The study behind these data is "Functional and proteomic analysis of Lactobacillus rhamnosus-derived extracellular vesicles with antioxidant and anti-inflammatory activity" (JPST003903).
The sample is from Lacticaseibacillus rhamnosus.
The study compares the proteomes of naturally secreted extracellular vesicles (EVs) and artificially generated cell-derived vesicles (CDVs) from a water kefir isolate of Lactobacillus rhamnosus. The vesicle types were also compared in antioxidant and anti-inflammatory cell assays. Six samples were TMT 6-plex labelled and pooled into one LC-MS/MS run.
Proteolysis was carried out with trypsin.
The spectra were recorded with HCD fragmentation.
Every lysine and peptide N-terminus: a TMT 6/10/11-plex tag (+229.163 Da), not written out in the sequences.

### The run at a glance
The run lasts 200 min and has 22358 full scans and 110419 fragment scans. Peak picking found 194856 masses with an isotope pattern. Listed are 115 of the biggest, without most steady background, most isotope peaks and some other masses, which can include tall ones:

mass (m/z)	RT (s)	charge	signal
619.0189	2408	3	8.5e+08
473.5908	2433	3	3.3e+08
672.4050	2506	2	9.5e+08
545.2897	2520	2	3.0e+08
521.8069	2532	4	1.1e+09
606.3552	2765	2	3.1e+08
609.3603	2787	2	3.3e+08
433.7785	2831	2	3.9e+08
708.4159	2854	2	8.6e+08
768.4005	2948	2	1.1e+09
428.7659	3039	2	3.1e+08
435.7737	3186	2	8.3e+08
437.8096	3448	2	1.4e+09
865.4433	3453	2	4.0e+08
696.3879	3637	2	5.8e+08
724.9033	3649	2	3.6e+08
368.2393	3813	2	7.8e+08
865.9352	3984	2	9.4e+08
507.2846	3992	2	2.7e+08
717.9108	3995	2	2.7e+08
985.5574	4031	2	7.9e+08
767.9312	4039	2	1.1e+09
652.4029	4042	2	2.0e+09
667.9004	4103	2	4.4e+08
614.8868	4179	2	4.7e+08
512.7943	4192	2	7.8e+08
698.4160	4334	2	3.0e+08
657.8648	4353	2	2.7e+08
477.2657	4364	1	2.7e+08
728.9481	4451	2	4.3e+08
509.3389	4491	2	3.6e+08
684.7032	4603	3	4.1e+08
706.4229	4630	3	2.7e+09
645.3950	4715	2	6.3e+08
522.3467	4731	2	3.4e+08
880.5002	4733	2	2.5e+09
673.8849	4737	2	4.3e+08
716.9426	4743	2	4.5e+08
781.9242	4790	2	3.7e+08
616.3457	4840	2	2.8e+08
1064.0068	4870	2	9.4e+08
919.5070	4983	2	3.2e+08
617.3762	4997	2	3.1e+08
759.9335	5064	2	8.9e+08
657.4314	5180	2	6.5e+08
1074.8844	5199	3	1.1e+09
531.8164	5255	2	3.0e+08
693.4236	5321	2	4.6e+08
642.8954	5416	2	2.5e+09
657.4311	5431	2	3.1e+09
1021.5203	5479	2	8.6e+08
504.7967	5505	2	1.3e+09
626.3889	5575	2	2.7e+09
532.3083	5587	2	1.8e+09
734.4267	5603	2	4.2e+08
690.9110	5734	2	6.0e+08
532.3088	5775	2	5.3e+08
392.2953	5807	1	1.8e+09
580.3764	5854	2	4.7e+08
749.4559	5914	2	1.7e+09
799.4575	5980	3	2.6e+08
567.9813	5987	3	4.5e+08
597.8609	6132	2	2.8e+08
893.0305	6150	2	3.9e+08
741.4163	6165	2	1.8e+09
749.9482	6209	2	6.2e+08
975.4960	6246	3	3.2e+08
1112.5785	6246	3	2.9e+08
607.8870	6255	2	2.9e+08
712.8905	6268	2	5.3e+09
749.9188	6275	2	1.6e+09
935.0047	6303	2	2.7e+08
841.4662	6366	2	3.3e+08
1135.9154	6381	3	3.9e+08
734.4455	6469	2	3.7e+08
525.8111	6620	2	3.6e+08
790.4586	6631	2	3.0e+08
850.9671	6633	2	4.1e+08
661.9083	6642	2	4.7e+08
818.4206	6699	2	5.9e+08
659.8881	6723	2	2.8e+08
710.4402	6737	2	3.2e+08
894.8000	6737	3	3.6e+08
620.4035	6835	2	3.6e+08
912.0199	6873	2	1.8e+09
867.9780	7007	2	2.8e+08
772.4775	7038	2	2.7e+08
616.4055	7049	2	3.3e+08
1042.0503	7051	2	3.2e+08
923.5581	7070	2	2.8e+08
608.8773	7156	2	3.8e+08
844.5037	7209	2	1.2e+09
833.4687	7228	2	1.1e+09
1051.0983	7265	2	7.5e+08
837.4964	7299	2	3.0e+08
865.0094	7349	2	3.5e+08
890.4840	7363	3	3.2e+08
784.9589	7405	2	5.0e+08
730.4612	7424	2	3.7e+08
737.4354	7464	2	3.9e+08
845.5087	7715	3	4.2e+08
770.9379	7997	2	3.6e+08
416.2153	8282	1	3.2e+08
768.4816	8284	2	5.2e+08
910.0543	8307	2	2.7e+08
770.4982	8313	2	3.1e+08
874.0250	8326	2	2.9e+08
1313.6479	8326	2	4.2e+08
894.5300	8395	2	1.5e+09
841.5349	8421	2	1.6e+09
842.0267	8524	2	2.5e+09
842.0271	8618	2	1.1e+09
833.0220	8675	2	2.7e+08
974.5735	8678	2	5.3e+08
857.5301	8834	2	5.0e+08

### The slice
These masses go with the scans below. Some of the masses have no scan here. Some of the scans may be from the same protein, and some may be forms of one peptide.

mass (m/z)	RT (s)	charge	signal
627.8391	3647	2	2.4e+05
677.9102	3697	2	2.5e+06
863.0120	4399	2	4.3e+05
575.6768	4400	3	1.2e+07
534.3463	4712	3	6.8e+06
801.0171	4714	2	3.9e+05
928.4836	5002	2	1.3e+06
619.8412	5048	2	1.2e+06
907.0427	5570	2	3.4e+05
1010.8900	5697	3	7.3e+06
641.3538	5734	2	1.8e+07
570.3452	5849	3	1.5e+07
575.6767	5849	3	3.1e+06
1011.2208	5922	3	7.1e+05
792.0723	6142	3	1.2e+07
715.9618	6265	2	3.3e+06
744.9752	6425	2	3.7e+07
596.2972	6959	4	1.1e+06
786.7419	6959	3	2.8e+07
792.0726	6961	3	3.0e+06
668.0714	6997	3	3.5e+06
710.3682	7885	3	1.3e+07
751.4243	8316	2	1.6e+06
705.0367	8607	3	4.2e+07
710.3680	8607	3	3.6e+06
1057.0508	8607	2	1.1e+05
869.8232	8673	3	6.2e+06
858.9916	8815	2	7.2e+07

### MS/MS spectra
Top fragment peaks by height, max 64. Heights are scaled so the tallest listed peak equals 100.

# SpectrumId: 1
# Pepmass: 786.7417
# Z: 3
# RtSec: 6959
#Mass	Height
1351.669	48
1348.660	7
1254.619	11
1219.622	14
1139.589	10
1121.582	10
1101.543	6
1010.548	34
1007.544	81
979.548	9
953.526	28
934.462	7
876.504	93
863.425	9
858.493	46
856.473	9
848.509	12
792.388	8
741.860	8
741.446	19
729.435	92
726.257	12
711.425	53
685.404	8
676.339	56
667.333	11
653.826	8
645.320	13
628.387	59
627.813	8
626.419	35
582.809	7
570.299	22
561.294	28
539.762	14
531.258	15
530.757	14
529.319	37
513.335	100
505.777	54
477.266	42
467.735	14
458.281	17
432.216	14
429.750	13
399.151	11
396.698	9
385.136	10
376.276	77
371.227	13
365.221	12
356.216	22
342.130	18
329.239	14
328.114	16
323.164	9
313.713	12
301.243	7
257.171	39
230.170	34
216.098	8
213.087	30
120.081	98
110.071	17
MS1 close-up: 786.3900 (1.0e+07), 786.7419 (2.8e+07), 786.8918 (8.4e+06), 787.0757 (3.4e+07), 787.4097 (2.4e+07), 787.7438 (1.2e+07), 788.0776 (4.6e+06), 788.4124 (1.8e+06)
First choice: VEAVTFMPDEGPDDLHK
Confidence: 99%
Source protein: PTS system mannose-specific EIIAB component (manX, A0A0D6U8M1)
Fragment matches:
513.335 y2
120.081 Imm-F
876.504 b6
729.435 b5
1007.544 b7
376.276 y1
628.387 b4
676.339 y10++
505.777 y7++
711.425 b5-H2O
1351.669 y10
858.493 b6-H2O
477.266 y6++
257.171 y2++
529.319 b3
626.419 y3
1010.548 y7
230.170 tag ion
213.087 internal PD
561.294 y8-H2O++
953.526 y6
570.299 y8++
741.446 y4
342.130 internal PDE
110.071 Imm-H
458.281 b2
328.114 internal PDD
1219.622 b9
329.239 b1
371.227 y4++
848.509 a6
313.713 y3++
667.333 y10-H2O++
1254.619 y9
399.151 internal PDEG
1139.589 y8
1121.582 y8-H2O
385.136 internal GPDD
856.473 y5
979.548 a7
627.813 y9++
741.860 y11++
1348.660 b10
301.243 a1

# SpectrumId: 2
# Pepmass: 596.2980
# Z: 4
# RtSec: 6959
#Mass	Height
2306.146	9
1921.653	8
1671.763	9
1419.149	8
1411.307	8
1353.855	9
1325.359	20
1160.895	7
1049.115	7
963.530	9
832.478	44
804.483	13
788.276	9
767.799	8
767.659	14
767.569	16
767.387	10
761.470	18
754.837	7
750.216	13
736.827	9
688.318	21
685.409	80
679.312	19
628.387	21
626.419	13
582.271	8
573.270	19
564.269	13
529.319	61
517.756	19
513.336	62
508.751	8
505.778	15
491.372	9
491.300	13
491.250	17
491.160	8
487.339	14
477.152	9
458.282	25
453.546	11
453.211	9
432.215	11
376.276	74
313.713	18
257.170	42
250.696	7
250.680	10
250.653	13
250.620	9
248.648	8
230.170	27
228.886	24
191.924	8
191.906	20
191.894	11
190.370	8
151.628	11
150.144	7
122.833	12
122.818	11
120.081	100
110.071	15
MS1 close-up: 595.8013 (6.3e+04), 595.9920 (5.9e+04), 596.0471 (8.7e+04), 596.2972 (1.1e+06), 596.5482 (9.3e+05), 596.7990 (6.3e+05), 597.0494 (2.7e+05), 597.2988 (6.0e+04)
Relative to scan 1, the neutral mass is about 23.96 Da heavier. Shared peaks include that scan's b2, b3, b4, y1, y2, y2++, y3 and y3++. Moved by the same mass, divided by the ion's charge: that scan's y7++ to 517.756, y10++ to 688.318.
First choice: VEAVTFMPDEGPDDLHK + an aluminium ion in place of three protons (+23.958 Da) (site open)
Confidence: 90%
Source protein: PTS system mannose-specific EIIAB component (manX, A0A0D6U8M1)
Fragment matches:
120.081 Imm-F
376.276 y1
513.336 y2
529.319 b3
257.170 y2++
230.170 tag ion
458.282 b2
688.318 y10++
628.387 b4
573.270 y8-H2O++
517.756 y7++
679.312 y10-H2O++
313.713 y3++
110.071 Imm-H
626.419 y3
508.751 y7-H2O++

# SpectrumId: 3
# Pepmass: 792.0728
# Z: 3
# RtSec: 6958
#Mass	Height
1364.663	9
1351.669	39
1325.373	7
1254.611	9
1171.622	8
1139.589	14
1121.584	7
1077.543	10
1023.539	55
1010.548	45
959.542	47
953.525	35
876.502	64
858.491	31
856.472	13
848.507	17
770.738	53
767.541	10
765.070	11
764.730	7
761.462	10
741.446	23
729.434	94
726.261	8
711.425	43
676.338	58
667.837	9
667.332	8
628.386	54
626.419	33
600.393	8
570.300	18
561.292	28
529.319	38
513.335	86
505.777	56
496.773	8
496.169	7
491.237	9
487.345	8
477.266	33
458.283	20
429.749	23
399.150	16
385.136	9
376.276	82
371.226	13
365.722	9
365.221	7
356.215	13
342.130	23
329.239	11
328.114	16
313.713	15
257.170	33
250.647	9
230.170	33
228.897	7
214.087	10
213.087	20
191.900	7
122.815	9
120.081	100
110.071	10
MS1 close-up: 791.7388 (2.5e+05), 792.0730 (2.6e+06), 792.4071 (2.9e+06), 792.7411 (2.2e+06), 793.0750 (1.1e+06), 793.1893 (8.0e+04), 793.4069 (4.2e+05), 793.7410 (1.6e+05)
Relative to scan 1, this peptide measures about 15.99 Da heavier. Shared peaks include that scan's y6++, y7, y7++, y8, y8++, y9, y10 and y10++. Moved by the same mass: scan 1's b7 to 1023.539, b10 to 1364.663.
First choice: VEAVTFM[Oxidation]PDEGPDDLHK
Confidence: 99%
Source protein: PTS system mannose-specific EIIAB component (manX, A0A0D6U8M1)
Fragment matches:
120.081 Imm-F
729.434 b5
513.335 y2
376.276 y1
876.502 b6
676.338 y10++
505.777 y7++
1023.539 b7
628.386 b4
770.738 p-CH4SO+++
959.542 b7-CH4SO
1010.548 y7
711.425 b5-H2O
1351.669 y10
529.319 b3
953.525 y6
257.170 y2++
626.419 y3
477.266 y6++
230.170 tag ion
858.491 b6-H2O
561.292 y8-H2O++
342.130 internal PDE
741.446 y4
458.283 b2
213.087 internal PD
570.300 y8++
848.507 a6
399.150 internal PDEG
328.114 internal PDD
313.713 y3++
1139.589 y8
856.472 y5
371.226 y4++
329.239 b1
110.071 Imm-H
1364.663 b10
1254.611 y9
385.136 internal GPDD
667.837 y10-H2O++ isotope
600.393 a4
667.332 y10-H2O++
1171.622 b9-CH4SO
496.773 y7-H2O++
1121.584 y8-H2O

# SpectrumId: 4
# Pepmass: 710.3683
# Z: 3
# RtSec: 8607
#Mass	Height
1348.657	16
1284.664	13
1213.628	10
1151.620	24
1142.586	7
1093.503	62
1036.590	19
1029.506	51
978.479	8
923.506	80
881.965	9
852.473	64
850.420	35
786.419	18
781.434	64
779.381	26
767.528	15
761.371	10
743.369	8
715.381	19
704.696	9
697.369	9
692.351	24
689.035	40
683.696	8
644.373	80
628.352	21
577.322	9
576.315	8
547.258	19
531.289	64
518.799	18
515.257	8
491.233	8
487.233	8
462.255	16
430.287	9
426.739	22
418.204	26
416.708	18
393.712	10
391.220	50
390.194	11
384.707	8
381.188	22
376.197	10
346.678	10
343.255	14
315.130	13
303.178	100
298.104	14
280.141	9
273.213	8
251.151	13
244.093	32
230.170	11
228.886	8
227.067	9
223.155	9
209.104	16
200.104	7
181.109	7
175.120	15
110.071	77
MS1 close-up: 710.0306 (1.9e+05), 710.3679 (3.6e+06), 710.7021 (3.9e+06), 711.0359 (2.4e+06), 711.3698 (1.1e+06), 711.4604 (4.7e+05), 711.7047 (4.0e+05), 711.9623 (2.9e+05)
First choice: LSM[Oxidation]DSAQDIAAHLLDAGR
Confidence: 99%
Source protein: PTS system mannose-specific EIIAB component (manX, A0A0D6U8M1)
Fragment matches:
303.178 y3
923.506 y9
644.373 y6
110.071 Imm-H
852.473 y8
531.289 y5
781.434 y7
1093.503 b8
1029.506 b8-CH4SO
391.220 y7++
689.035 p-CH4SO+++
850.420 b6
244.093 internal QD
779.381 b5
418.204 y4
692.351 b4
1151.620 y11
426.739 y8++
628.352 b4-CH4SO
1036.590 y10
715.381 b5-CH4SO
786.419 b6-CH4SO
518.799 y10++
462.255 y9++
209.104 internal AH
1348.657 b11
175.120 y1
343.255 b1
1284.664 b11-CH4SO
315.130 internal AQD
251.151 internal HL
230.170 tag ion
761.371 b5-H2O
1213.628 b10-CH4SO
704.696 p-NH3+++
223.155 internal HL-CO
577.322 b3
280.141 internal AAH
430.287 b2
978.479 b7
576.315 y11++
743.369 b12++
1142.586 b9-CH4SO
181.109 internal AH-CO
200.104 internal AQ

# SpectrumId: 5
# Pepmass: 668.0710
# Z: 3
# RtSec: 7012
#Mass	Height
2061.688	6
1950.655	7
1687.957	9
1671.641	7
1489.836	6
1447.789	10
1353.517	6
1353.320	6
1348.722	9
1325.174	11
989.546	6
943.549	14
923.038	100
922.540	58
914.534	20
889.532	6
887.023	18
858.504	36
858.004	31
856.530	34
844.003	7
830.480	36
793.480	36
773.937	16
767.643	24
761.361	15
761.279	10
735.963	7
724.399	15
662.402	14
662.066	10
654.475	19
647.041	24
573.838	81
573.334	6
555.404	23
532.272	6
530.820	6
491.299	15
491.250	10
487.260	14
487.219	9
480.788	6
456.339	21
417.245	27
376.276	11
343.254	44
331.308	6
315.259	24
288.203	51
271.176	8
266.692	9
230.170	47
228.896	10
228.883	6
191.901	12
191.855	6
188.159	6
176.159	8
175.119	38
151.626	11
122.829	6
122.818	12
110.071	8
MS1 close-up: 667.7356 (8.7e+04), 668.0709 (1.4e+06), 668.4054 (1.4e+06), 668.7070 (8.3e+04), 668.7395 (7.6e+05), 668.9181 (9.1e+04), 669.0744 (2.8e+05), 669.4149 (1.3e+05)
First choice: IIVVSDSVAKDELR
Confidence: 99%
Source protein: PTS system mannose-specific EIIAB component (manX, A0A0D6U8M1)
Fragment matches:
573.838 y8++
288.203 y2
230.170 tag ion
343.254 b1
175.119 y1
858.504 b12++ isotope
830.480 y13++
793.480 b11++
856.530 b6
858.004 b12++
417.245 y3
315.259 a1
555.404 b3
456.339 b2
914.534 b13++
654.475 b4
773.937 y12++
724.399 y11++
943.549 b7
662.402 p-NH3+++
662.066 p-H2O+++
1447.789 y11
1348.722 y10
271.176 y2-NH3
735.963 b10++
480.788 y6++
889.532 y5
532.272 y4

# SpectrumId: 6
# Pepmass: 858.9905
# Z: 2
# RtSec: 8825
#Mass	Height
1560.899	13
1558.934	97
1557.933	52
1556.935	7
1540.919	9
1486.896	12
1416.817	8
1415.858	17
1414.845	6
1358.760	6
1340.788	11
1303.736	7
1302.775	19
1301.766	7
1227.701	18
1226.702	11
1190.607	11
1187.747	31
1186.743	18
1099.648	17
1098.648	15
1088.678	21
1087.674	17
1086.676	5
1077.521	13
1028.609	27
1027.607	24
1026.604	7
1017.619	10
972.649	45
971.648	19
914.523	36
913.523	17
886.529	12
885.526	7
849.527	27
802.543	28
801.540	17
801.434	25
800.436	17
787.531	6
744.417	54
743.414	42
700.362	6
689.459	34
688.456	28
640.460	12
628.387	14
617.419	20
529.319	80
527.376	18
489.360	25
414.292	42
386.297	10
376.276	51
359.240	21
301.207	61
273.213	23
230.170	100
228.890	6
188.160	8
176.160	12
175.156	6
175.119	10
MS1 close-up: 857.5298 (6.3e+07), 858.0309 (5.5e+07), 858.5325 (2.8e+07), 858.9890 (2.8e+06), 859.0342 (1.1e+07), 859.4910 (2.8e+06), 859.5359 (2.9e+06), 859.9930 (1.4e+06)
First choice: ALLLFETPEDALR
Confidence: 99%
Source protein: PTS system mannose-specific EIIAB component (manX, A0A0D6U8M1)
Fragment matches:
230.170 tag ion
301.207 b1
414.292 b2
273.213 a1
359.240 y3
527.376 b3
1077.521 y9
640.460 b4
1190.607 y10
175.119 y1
1017.619 b7
386.297 a2
787.531 b5
700.362 y6

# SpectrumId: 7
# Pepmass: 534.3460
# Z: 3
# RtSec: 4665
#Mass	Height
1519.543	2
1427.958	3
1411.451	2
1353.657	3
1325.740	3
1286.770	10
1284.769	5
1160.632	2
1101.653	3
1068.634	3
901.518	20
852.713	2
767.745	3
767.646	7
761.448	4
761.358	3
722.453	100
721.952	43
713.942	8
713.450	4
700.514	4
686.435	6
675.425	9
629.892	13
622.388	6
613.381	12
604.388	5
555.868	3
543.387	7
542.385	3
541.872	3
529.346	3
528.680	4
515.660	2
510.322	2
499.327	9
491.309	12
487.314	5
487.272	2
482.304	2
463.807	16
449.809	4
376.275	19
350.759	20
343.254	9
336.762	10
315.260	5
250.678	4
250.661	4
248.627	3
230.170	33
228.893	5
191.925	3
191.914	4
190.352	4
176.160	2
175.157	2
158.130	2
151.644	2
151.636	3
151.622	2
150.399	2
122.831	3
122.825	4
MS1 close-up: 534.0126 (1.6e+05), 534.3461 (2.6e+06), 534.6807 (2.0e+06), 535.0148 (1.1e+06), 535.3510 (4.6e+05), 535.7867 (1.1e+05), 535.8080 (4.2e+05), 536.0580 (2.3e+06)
First choice: IKPEALDK
Confidence: 99%
Source protein: PTS system mannose-specific EIIAB component (manX, A0A0D6U8M1)
Fragment matches:
230.170 tag ion
350.759 b2++
901.518 y6
376.275 y1
463.807 b4++
629.892 y7++
613.381 b7++
499.327 b5++
343.254 b1
675.425 y4
604.388 y3
315.260 a1
700.514 b2
555.868 b6++

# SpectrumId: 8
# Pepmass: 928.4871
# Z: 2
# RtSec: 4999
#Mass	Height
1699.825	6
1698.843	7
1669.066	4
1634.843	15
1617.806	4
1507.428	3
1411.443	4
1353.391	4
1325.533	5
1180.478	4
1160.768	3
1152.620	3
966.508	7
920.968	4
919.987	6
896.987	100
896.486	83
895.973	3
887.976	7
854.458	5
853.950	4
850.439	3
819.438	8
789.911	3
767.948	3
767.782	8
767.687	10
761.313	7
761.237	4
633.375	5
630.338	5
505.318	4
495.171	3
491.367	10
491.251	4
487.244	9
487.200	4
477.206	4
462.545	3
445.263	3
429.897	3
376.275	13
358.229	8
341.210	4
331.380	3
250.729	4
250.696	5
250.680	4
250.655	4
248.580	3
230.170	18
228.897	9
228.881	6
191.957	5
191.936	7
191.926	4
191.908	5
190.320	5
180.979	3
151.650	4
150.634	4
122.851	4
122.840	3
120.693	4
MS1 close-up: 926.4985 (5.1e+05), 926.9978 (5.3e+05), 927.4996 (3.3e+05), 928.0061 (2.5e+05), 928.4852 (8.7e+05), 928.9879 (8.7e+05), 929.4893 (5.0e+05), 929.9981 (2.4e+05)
First choice: QSGQM[Oxidation]IFGEQEK
Confidence: 90%
Source protein: PTS system mannose-specific EIIAB component (manX, A0A0D6U8M1)
Fragment matches:
896.987 p-CH4SO++ isotope
896.486 p-CH4SO++
230.170 tag ion
376.275 y1
358.229 b1
819.438 y5
966.508 y6
633.375 y3
630.338 b4
505.318 y2
445.263 b2

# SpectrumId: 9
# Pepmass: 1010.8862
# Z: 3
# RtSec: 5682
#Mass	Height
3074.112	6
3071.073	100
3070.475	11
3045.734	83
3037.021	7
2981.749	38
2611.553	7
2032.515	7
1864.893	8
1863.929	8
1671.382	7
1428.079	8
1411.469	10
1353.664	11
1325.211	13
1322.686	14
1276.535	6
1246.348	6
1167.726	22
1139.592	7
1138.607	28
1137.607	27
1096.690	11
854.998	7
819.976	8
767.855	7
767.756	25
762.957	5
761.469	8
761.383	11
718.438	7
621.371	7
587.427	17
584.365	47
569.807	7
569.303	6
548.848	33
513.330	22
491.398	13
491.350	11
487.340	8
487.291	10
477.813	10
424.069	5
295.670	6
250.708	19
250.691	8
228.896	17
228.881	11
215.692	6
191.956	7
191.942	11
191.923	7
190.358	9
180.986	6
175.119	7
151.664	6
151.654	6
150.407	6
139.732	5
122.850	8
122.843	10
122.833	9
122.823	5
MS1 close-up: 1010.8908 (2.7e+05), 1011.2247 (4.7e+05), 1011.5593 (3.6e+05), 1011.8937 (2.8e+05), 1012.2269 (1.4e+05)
First choice: KPAAQAAAPSTANAGQPGSFQYVLAR
Confidence: 90%
Source protein: PTS system mannose-specific EIIAB component (manX, A0A0D6U8M1)
Fragment matches:
584.365 b8++
548.848 b7++
1138.607 y10 isotope
1137.607 y10
513.330 b6++
1167.726 b8
587.427 b1
1322.686 y12
1096.690 b7
477.813 b5++
1863.929 y18
621.371 y5
175.119 y1
854.998 b14++
569.807 y10++ isotope
569.303 y10++

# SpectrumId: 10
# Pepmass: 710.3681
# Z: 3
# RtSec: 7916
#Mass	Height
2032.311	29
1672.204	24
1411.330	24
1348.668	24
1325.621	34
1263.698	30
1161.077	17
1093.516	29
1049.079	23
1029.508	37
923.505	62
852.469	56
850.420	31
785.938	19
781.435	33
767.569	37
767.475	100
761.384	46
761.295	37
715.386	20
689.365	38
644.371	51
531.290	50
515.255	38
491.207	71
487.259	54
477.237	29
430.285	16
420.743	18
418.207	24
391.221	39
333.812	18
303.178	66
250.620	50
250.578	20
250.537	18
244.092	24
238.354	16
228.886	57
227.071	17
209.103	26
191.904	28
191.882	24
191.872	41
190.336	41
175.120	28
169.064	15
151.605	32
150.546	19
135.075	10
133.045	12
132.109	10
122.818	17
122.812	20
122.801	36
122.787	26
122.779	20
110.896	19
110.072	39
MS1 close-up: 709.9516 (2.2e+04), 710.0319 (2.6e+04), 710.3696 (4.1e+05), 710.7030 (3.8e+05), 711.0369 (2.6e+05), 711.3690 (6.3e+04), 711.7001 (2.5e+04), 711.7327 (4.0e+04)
The same precursor as scan 4, but 12 min earlier. Recurring here: that scan's y3, y4, y5, y6, y7, y7++, y8 and y9.
First choice: LSM[Oxidation]DSAQDIAAHLLDAGR
Confidence: 99%
Source protein: PTS system mannose-specific EIIAB component (manX, A0A0D6U8M1)
Fragment matches:
303.178 y3
923.505 y9
852.469 y8
644.371 y6
531.290 y5
110.072 Imm-H
391.221 y7++
1029.508 b8-CH4SO
781.435 y7
850.420 b6
1093.516 b8
175.120 y1
1348.668 b11
244.092 internal DAG
418.207 y4
715.386 b5-CH4SO
430.285 b2

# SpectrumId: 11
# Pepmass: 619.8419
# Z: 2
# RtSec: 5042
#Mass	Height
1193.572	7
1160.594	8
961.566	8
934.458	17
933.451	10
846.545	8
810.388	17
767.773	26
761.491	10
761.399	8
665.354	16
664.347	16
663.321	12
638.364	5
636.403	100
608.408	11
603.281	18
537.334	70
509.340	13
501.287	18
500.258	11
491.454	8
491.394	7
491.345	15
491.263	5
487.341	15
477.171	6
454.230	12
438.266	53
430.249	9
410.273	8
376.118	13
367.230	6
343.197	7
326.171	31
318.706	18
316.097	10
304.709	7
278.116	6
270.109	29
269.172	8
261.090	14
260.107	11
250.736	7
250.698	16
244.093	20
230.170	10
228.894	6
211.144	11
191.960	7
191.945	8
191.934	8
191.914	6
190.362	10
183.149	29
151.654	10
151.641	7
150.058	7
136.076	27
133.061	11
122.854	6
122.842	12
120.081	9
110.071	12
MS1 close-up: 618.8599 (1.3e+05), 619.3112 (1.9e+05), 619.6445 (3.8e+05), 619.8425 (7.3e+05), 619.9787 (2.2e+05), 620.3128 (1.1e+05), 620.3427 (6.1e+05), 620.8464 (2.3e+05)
First choice: AHVVPIDQM
Confidence: 99%
Source protein: PTS system mannose-specific EIIAB component (manX, A0A0D6U8M1)
Fragment matches:
636.403 b4
537.334 b3
438.266 b2
326.171 internal PID
603.281 y5
318.706 b4++
261.090 y2-NH3
509.340 a3
376.118 y3-NH3
454.230 internal PIDQ
110.071 Imm-H
608.408 a4
260.107 y2-H2O
230.170 tag ion
410.273 a2
961.566 b7
846.545 b6
150.058 y1
367.230 b5++
278.116 y2

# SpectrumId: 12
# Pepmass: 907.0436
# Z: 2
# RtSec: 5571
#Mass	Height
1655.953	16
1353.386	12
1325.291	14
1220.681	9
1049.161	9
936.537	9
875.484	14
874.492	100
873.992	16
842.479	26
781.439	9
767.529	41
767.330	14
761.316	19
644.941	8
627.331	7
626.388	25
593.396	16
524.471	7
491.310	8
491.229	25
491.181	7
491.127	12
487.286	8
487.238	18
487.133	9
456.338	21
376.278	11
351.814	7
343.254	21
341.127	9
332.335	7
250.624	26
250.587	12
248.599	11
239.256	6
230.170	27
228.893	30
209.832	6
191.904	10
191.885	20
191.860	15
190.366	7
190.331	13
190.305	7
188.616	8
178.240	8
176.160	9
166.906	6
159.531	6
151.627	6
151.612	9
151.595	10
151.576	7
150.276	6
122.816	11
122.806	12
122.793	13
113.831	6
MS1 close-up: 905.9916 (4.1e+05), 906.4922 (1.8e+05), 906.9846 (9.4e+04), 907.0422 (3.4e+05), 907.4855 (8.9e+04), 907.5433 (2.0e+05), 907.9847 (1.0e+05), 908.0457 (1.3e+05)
First choice: LLHGQVATTWTK
Confidence: 70%
Source protein: PTS system mannose-specific EIIAB component (manX, A0A0D6U8M1), if the peptide is right
Fragment matches:
230.170 tag ion
343.254 b1
456.338 b2
593.396 b3
376.278 y1
936.537 y6
1220.681 y9

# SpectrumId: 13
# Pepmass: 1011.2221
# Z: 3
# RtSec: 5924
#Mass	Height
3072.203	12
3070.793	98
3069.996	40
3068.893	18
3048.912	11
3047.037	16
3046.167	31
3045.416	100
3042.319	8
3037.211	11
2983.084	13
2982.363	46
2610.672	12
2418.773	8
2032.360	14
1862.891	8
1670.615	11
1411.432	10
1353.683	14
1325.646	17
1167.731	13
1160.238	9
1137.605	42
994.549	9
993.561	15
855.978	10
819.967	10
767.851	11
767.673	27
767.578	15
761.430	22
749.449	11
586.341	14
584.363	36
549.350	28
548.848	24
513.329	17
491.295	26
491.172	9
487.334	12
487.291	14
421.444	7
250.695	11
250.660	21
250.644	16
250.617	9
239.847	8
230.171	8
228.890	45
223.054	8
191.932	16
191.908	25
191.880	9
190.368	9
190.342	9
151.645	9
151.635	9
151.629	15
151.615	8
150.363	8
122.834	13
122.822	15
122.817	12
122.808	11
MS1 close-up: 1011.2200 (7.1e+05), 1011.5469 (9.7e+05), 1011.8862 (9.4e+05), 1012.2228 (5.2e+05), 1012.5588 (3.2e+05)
First choice: KPAAQAAAPSTAN[Deamidated]AGQPGSFQYVLAR
Confidence: 45%
Not ruled out: KPAAQAAAPSTANAGQPGSFQYVLAR selected as M+1 (15%)
The 1 Da shift has two readings: isotope or deamidation.
Source protein: PTS system mannose-specific EIIAB component (manX, A0A0D6U8M1), if the peptide is right
Fragment matches, taking the likeliest candidate:
1137.605 y10
584.363 b8++
549.350 b7++ isotope
548.848 b7++
513.329 b6++
1167.731 b8
819.967 b13++
230.171 tag ion

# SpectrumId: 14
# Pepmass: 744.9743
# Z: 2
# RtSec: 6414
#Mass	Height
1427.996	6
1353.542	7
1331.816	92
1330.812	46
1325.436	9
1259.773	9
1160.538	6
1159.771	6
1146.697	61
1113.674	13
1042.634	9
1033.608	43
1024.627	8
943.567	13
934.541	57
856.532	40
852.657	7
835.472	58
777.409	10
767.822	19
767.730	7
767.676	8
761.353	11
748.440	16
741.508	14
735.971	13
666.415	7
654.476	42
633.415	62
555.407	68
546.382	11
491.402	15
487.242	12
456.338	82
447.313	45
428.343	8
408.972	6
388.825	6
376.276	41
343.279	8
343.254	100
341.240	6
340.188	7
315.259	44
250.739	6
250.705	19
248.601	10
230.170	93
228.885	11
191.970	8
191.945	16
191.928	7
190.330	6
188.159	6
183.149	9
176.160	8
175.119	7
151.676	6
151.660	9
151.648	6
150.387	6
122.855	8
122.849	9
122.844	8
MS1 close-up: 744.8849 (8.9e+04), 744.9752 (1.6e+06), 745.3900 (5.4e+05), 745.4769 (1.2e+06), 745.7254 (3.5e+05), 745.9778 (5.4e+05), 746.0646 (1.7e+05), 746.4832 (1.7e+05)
Against scan 5, this peptide measures about 513.26 Da lighter. The peaks in common include scan 5's b1, b2, b3, b4, b6 and b7. Shifted by that mass: scan 5's y5 to 376.276 (y1 here), y10 to 835.472 (y6 here), y11 to 934.541 (y7 here).
First choice: IIVVSDSVAK
Confidence: 99%
Source protein: PTS system mannose-specific EIIAB component (manX, A0A0D6U8M1)
Fragment matches:
343.254 b1
230.170 tag ion
456.338 b2
555.407 b3
633.415 y4
1146.697 y9
835.472 y6
934.541 y7
447.313 y2
315.259 a1
1033.608 y8
654.476 b4
376.276 y1
856.532 b6
748.440 y5
741.508 b5
943.567 b7
1113.674 b9
735.971 p-H2O++
546.382 y3
1042.634 b8
1024.627 b8-H2O
428.343 a2

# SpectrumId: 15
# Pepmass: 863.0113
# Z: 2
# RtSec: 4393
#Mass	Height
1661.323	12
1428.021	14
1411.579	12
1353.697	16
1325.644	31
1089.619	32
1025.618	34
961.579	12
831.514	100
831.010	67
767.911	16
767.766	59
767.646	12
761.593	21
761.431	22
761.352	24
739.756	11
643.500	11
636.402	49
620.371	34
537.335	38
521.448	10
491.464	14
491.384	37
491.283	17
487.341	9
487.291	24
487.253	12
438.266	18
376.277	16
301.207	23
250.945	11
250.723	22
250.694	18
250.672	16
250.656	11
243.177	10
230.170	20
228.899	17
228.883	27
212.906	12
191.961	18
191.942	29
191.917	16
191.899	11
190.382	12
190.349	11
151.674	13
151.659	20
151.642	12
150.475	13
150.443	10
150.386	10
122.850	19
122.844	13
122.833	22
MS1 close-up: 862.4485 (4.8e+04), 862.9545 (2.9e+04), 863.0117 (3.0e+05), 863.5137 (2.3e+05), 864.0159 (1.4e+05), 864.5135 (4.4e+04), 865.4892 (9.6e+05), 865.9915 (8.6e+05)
Relative to scan 11, the neutral mass is about 486.34 Da heavier. The peaks in common include that scan's b2, b3, b4 and b7.
First choice: AHVVPIDQM[Oxidation]IK
Confidence: 99%
Source protein: PTS system mannose-specific EIIAB component (manX, A0A0D6U8M1)
Fragment matches:
831.514 p-CH4SO++ isotope
831.010 p-CH4SO++
636.402 b4
537.335 b3
1025.618 y7-CH4SO
1089.619 b8
301.207 b1
230.170 tag ion
438.266 b2
376.277 y1
961.579 b7

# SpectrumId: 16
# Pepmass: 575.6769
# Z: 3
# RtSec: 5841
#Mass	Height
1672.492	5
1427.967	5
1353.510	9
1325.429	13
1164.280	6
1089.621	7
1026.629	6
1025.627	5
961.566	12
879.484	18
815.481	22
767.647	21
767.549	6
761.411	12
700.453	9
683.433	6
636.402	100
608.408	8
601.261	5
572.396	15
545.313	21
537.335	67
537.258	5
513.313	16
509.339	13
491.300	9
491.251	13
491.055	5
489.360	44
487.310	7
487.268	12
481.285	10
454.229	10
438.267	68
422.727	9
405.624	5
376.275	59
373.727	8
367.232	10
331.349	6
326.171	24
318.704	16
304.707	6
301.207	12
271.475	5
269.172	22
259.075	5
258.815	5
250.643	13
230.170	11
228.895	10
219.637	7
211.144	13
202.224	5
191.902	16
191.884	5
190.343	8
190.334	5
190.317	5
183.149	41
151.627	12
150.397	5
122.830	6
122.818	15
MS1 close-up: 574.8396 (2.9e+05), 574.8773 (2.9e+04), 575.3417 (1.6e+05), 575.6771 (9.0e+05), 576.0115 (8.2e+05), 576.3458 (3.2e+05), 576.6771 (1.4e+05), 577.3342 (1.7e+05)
Same neutral mass as scan 15, at another charge, but 24 min later. Recurring here: scan 15's b1, b2, b3, b4, b7, b8 and y1.
First choice: AHVVPIDQM[Oxidation]IK
Confidence: 99%
Source protein: PTS system mannose-specific EIIAB component (manX, A0A0D6U8M1)
Fragment matches:
636.402 b4
438.267 b2
537.335 b3
376.275 y1
489.360 y2
183.149 internal PI-CO
326.171 internal PID
815.481 y5-CH4SO
269.172 b3++
545.313 b8++
879.484 y5
318.704 b4++
572.396 y3-CH4SO
211.144 internal PI
509.339 a3
961.566 b7
301.207 b1
230.170 tag ion
454.229 internal PIDQ
367.232 b5++
481.285 b7++
700.453 y4-CH4SO
608.408 a4
219.637 b2++
1089.621 b8
601.261 internal PIDQM[Oxidation]

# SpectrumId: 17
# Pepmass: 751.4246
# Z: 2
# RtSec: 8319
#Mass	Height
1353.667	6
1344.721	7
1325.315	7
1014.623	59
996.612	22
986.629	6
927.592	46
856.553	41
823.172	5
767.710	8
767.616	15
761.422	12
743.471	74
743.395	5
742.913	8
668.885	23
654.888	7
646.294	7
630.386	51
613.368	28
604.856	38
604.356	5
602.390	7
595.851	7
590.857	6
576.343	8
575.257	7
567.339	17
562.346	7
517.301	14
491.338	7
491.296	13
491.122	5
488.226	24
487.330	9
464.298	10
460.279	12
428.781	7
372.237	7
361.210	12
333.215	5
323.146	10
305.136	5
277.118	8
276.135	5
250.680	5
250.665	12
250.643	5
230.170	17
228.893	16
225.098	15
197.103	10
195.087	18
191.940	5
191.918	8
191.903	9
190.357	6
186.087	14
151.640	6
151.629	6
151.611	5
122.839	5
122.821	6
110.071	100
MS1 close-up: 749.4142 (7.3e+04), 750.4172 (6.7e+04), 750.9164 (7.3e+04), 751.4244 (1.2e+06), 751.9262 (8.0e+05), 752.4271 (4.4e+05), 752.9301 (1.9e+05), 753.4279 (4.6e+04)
First choice: MVGIILASHGQF
Confidence: 99%
Source protein: PTS system mannose-specific EIIAB component (manX, A0A0D6U8M1)
Fragment matches:
110.071 Imm-H
743.471 b5
1014.623 b8
630.386 b4
927.592 b7
856.553 b6
604.856 b10++
488.226 y4
668.885 b11++
996.612 b8-H2O
195.087 internal HG
567.339 b9-H2O++
230.170 tag ion
225.098 internal SH
186.087 internal GQ
517.301 b3
361.210 b1
460.279 b2
197.103 internal SH-CO
323.146 internal HGQ
742.913 p-NH3++
576.343 b9++
277.118 y2-NH3
646.294 y6
575.257 y5
595.851 b10-H2O++
602.390 a4
986.629 a8
333.215 a1
276.135 y2-H2O

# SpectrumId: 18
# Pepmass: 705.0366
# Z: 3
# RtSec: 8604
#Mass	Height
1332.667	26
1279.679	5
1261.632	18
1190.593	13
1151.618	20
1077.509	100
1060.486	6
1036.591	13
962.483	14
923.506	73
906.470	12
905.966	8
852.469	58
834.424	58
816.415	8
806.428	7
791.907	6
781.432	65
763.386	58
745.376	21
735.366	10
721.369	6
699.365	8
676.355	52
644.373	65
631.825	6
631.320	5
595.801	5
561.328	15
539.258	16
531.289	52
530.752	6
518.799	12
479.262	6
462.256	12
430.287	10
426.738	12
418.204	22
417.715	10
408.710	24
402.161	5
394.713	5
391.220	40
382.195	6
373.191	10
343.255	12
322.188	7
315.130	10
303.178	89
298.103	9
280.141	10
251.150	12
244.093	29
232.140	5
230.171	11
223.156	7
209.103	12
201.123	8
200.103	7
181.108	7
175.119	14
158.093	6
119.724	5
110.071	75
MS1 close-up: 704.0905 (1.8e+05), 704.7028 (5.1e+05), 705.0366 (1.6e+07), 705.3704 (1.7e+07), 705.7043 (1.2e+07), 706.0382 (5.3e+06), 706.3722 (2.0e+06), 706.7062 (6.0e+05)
Compared with scan 10, this peptide measures about 15.99 Da lighter. Shared peaks include that scan's y3, y4, y5, y6, y7, y7++, y8 and y9. Moved by the same mass: scan 10's b6 to 834.424, b8 to 1077.509, b11 to 1332.667.
First choice: LSMDSAQDIAAHLLDAGR
Confidence: 99%
Source protein: PTS system mannose-specific EIIAB component (manX, A0A0D6U8M1)
Fragment matches:
1077.509 b8
303.178 y3
110.071 Imm-H
923.506 y9
781.432 y7
644.373 y6
852.469 y8
763.386 b5
834.424 b6
531.289 y5
676.355 b4
391.220 y7++
244.093 internal QD
1332.667 b11
418.204 y4
745.376 b5-H2O
1151.618 y11
1261.632 b10
561.328 b3
962.483 b7
175.119 y1
1036.591 y10
1190.593 b9
426.738 y8++
209.103 internal AH
343.255 b1
462.256 y9++
518.799 y10++
906.470 b15++ isotope
251.150 internal HL
230.171 tag ion
735.366 b12++
280.141 internal AAH
430.287 b2
315.130 internal AQD
816.415 b6-H2O
699.365 p-NH3+++
905.966 b15++
223.156 internal HL-CO
806.428 a6
200.103 internal AQ
322.188 internal AHL
181.108 internal AH-CO
791.907 b13++
158.093 y1-NH3
479.262 internal HLLD
631.825 y12-NH3++
1060.486 b8-NH3
402.161 internal DSAQ
1279.679 y12
232.140 y2

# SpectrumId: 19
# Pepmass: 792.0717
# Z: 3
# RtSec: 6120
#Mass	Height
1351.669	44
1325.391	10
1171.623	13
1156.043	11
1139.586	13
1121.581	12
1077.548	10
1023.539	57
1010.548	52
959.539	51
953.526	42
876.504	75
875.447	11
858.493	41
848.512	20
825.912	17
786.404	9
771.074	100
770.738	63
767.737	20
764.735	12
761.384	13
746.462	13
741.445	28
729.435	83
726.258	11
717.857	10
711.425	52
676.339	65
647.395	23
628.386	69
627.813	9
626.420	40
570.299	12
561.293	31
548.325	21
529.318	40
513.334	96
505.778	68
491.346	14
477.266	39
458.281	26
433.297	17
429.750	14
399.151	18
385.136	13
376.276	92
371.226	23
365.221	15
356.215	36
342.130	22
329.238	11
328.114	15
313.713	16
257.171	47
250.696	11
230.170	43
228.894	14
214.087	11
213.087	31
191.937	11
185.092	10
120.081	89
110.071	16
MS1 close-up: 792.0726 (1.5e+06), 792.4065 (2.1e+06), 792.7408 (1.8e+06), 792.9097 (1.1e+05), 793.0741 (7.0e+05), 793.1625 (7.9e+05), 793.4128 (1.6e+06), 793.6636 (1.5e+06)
Same precursor as scan 3, but 14 min earlier. Recurring here: that scan's y6, y6++, y7, y7++, y8, y8++, y10 and y10++.
First choice: VEAVTFM[Oxidation]PDEGPDDLHK
Confidence: 99%
Source protein: PTS system mannose-specific EIIAB component (manX, A0A0D6U8M1)
Fragment matches:
771.074 p-CH4SO+++ isotope
513.334 y2
376.276 y1
120.081 Imm-F
729.435 b5
876.504 b6
628.386 b4
505.778 y7++
676.339 y10++
770.738 p-CH4SO+++
1023.539 b7
1010.548 y7
711.425 b5-H2O
959.539 b7-CH4SO
257.171 y2++
1351.669 y10
230.170 tag ion
953.526 y6
858.493 b6-H2O
626.420 y3
529.318 b3
477.266 y6++
213.087 internal PD
561.293 y8-H2O++
741.445 y4
458.281 b2
371.226 y4++
342.130 internal PDE
848.512 a6
399.151 internal PDEG
313.713 y3++
110.071 Imm-H
328.114 internal PDD
1171.623 b9-CH4SO
385.136 internal GPDD
1139.586 y8
1121.581 y8-H2O
570.299 y8++
329.238 b1
185.092 internal PD-CO
786.404 p-NH3+++
627.813 y9++

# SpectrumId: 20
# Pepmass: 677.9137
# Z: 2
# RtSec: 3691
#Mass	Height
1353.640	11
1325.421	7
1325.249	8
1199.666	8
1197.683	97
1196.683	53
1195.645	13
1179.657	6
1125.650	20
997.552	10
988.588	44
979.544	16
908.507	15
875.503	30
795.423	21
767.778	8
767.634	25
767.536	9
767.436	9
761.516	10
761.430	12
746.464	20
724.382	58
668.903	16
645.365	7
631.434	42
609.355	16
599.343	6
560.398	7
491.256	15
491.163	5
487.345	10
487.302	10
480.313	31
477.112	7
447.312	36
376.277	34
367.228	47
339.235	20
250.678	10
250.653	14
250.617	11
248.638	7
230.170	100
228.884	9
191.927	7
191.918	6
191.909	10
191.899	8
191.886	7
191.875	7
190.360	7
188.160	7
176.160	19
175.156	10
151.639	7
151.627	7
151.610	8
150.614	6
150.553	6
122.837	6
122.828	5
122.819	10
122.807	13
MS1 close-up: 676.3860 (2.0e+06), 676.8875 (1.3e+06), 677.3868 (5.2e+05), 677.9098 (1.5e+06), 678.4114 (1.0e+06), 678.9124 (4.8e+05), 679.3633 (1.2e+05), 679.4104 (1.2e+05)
First choice: HLEDAIAK
Confidence: 90%
Source protein: PTS system mannose-specific EIIAB component (manX, A0A0D6U8M1)
Fragment matches:
230.170 tag ion
724.382 b4
367.228 b1
988.588 y7
631.434 y4
447.312 y2
376.277 y1
480.313 b2
875.503 y6
795.423 b5
339.235 a1
746.464 y5
609.355 b3
979.544 b7
668.903 p-H2O++
908.507 b6
560.398 y3

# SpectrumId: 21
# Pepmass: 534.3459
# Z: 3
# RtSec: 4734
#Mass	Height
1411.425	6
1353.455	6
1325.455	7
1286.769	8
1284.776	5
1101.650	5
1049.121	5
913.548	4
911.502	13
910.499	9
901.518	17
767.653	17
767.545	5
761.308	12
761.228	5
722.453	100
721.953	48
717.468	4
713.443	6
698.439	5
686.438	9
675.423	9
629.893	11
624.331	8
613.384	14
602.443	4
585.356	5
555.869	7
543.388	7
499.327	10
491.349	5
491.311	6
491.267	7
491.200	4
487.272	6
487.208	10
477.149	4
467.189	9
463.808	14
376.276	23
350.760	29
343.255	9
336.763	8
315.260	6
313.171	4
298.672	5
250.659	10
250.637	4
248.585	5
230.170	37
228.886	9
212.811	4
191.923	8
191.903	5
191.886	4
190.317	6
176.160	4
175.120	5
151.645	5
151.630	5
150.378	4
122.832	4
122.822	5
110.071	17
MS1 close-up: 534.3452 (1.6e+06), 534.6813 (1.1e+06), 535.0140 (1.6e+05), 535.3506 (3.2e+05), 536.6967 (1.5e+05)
The same precursor as scan 7. Shared peaks include scan 7's b4++, b5++, b6++, b7++, y1, y4, y6 and y7++.
First choice: IKPEALDK
Confidence: 99%
Source protein: PTS system mannose-specific EIIAB component (manX, A0A0D6U8M1)
Fragment matches:
230.170 tag ion
350.760 b2++
376.276 y1
901.518 y6
613.384 b7++
463.808 b4++
629.893 y7++
499.327 b5++
343.255 b1
675.423 y4
555.869 b6++
315.260 a1

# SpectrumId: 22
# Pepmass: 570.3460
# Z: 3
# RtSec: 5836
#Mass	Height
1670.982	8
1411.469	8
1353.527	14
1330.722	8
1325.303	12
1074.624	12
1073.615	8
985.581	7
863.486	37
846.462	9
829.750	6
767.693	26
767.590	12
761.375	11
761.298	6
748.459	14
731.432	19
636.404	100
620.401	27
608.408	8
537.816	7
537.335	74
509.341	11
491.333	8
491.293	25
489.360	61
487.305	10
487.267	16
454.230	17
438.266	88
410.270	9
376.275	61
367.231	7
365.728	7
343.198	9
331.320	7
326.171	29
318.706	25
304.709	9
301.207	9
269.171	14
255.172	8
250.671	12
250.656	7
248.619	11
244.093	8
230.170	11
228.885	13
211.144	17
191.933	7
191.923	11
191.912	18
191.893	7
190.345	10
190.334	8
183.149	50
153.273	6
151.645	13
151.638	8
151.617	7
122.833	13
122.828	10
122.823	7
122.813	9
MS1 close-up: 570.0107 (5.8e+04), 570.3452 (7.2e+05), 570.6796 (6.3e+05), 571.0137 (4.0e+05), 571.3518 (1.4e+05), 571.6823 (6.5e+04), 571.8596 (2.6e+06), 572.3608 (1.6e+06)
Against scan 15, the neutral mass is about 15.99 Da lighter. Recurring here: scan 15's b1, b2, b3, b4 and y1.
First choice: AHVVPIDQMIK
Confidence: 99%
Source protein: PTS system mannose-specific EIIAB component (manX, A0A0D6U8M1)
Fragment matches:
636.404 b4
438.266 b2
537.335 b3
376.275 y1
489.360 y2
183.149 internal PI-CO
863.486 y5
326.171 internal PID
620.401 y3
318.706 b4++
731.432 y4-NH3
454.230 internal PIDQ
211.144 internal PI
748.459 y4
269.171 b3++
509.341 a3
230.170 tag ion
846.462 y5-NH3
410.270 a2
301.207 b1
608.408 a4
1073.615 y7
244.093 internal DQ
367.231 b5++

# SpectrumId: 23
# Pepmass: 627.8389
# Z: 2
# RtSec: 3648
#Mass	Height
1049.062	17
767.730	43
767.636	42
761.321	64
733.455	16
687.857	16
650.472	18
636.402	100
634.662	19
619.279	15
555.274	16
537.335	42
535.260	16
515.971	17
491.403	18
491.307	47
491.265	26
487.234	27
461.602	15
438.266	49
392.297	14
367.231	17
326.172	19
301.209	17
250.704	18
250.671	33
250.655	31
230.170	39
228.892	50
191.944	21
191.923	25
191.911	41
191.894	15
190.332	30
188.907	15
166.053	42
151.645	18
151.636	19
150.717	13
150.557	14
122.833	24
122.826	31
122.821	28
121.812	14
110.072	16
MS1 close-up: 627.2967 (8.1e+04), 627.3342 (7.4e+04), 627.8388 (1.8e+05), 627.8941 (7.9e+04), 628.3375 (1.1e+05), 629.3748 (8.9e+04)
Compared with scan 11, the neutral mass is about 15.99 Da heavier. Recurring here: scan 11's b2, b3, b4 and b5++. Moved by the same mass: that scan's y1 to 166.053, y5 to 619.279.
First choice: AHVVPIDQM[Oxidation]
Confidence: 98%
Source protein: PTS system mannose-specific EIIAB component (manX, A0A0D6U8M1)
Fragment matches:
636.402 b4
438.266 b2
166.053 y1
537.335 b3
230.170 tag ion
326.172 internal PID
301.209 b1
367.231 b5++
733.455 b5
110.072 Imm-H
555.274 y5-CH4SO
619.279 y5

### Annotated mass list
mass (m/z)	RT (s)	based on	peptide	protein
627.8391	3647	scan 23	AHVVPIDQM[Oxidation]	manX
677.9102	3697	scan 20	HLEDAIAK	manX
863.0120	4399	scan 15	AHVVPIDQM[Oxidation]IK	manX
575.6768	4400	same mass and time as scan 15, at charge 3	AHVVPIDQM[Oxidation]IK	manX
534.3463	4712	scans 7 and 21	IKPEALDK	manX
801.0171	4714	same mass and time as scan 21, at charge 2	IKPEALDK	manX
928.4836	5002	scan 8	QSGQM[Oxidation]IFGEQEK	manX
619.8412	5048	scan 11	AHVVPIDQM	manX
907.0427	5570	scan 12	LLHGQVATTWTK (uncertain)	manX, if the peptide is right
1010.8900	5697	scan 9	KPAAQAAAPSTANAGQPGSFQYVLAR	manX
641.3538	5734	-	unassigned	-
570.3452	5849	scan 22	AHVVPIDQMIK	manX
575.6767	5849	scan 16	AHVVPIDQM[Oxidation]IK	manX
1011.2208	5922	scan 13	KPAAQAAAPSTAN[Deamidated]AGQPGSFQYVLAR (only a guess)	manX, if the peptide is right
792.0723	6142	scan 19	VEAVTFM[Oxidation]PDEGPDDLHK	manX
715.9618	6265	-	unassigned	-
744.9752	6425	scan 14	IIVVSDSVAK	manX
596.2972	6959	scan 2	VEAVTFMPDEGPDDLHK and an aluminium ion in place of three protons (+23.958 Da), position not fixed by the fragments	manX
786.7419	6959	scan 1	VEAVTFMPDEGPDDLHK	manX
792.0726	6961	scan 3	VEAVTFM[Oxidation]PDEGPDDLHK	manX
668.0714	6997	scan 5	IIVVSDSVAKDELR	manX
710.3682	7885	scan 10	LSM[Oxidation]DSAQDIAAHLLDAGR	manX
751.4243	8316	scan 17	MVGIILASHGQF	manX
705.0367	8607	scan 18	LSMDSAQDIAAHLLDAGR	manX
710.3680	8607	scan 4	LSM[Oxidation]DSAQDIAAHLLDAGR	manX
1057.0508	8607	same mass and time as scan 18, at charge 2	LSMDSAQDIAAHLLDAGR	manX
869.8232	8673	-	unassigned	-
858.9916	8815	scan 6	ALLLFETPEDALR	manX

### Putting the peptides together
- Scans 1, 2, 3, 4, 5, 6, 7, 8, 9, 10, 11, 14, 15, 16, 17, 18, 19, 20, 21, 22 and 23: 12 peptides of PTS system mannose-specific EIIAB component (manX, A0A0D6U8M1). These scans cover residues 1-12, 18-54, 106-123, 128-135, 138-163, 186-199, 213-223 and 236-248 of its 325 residues. Scans 12 and 13 may belong here too.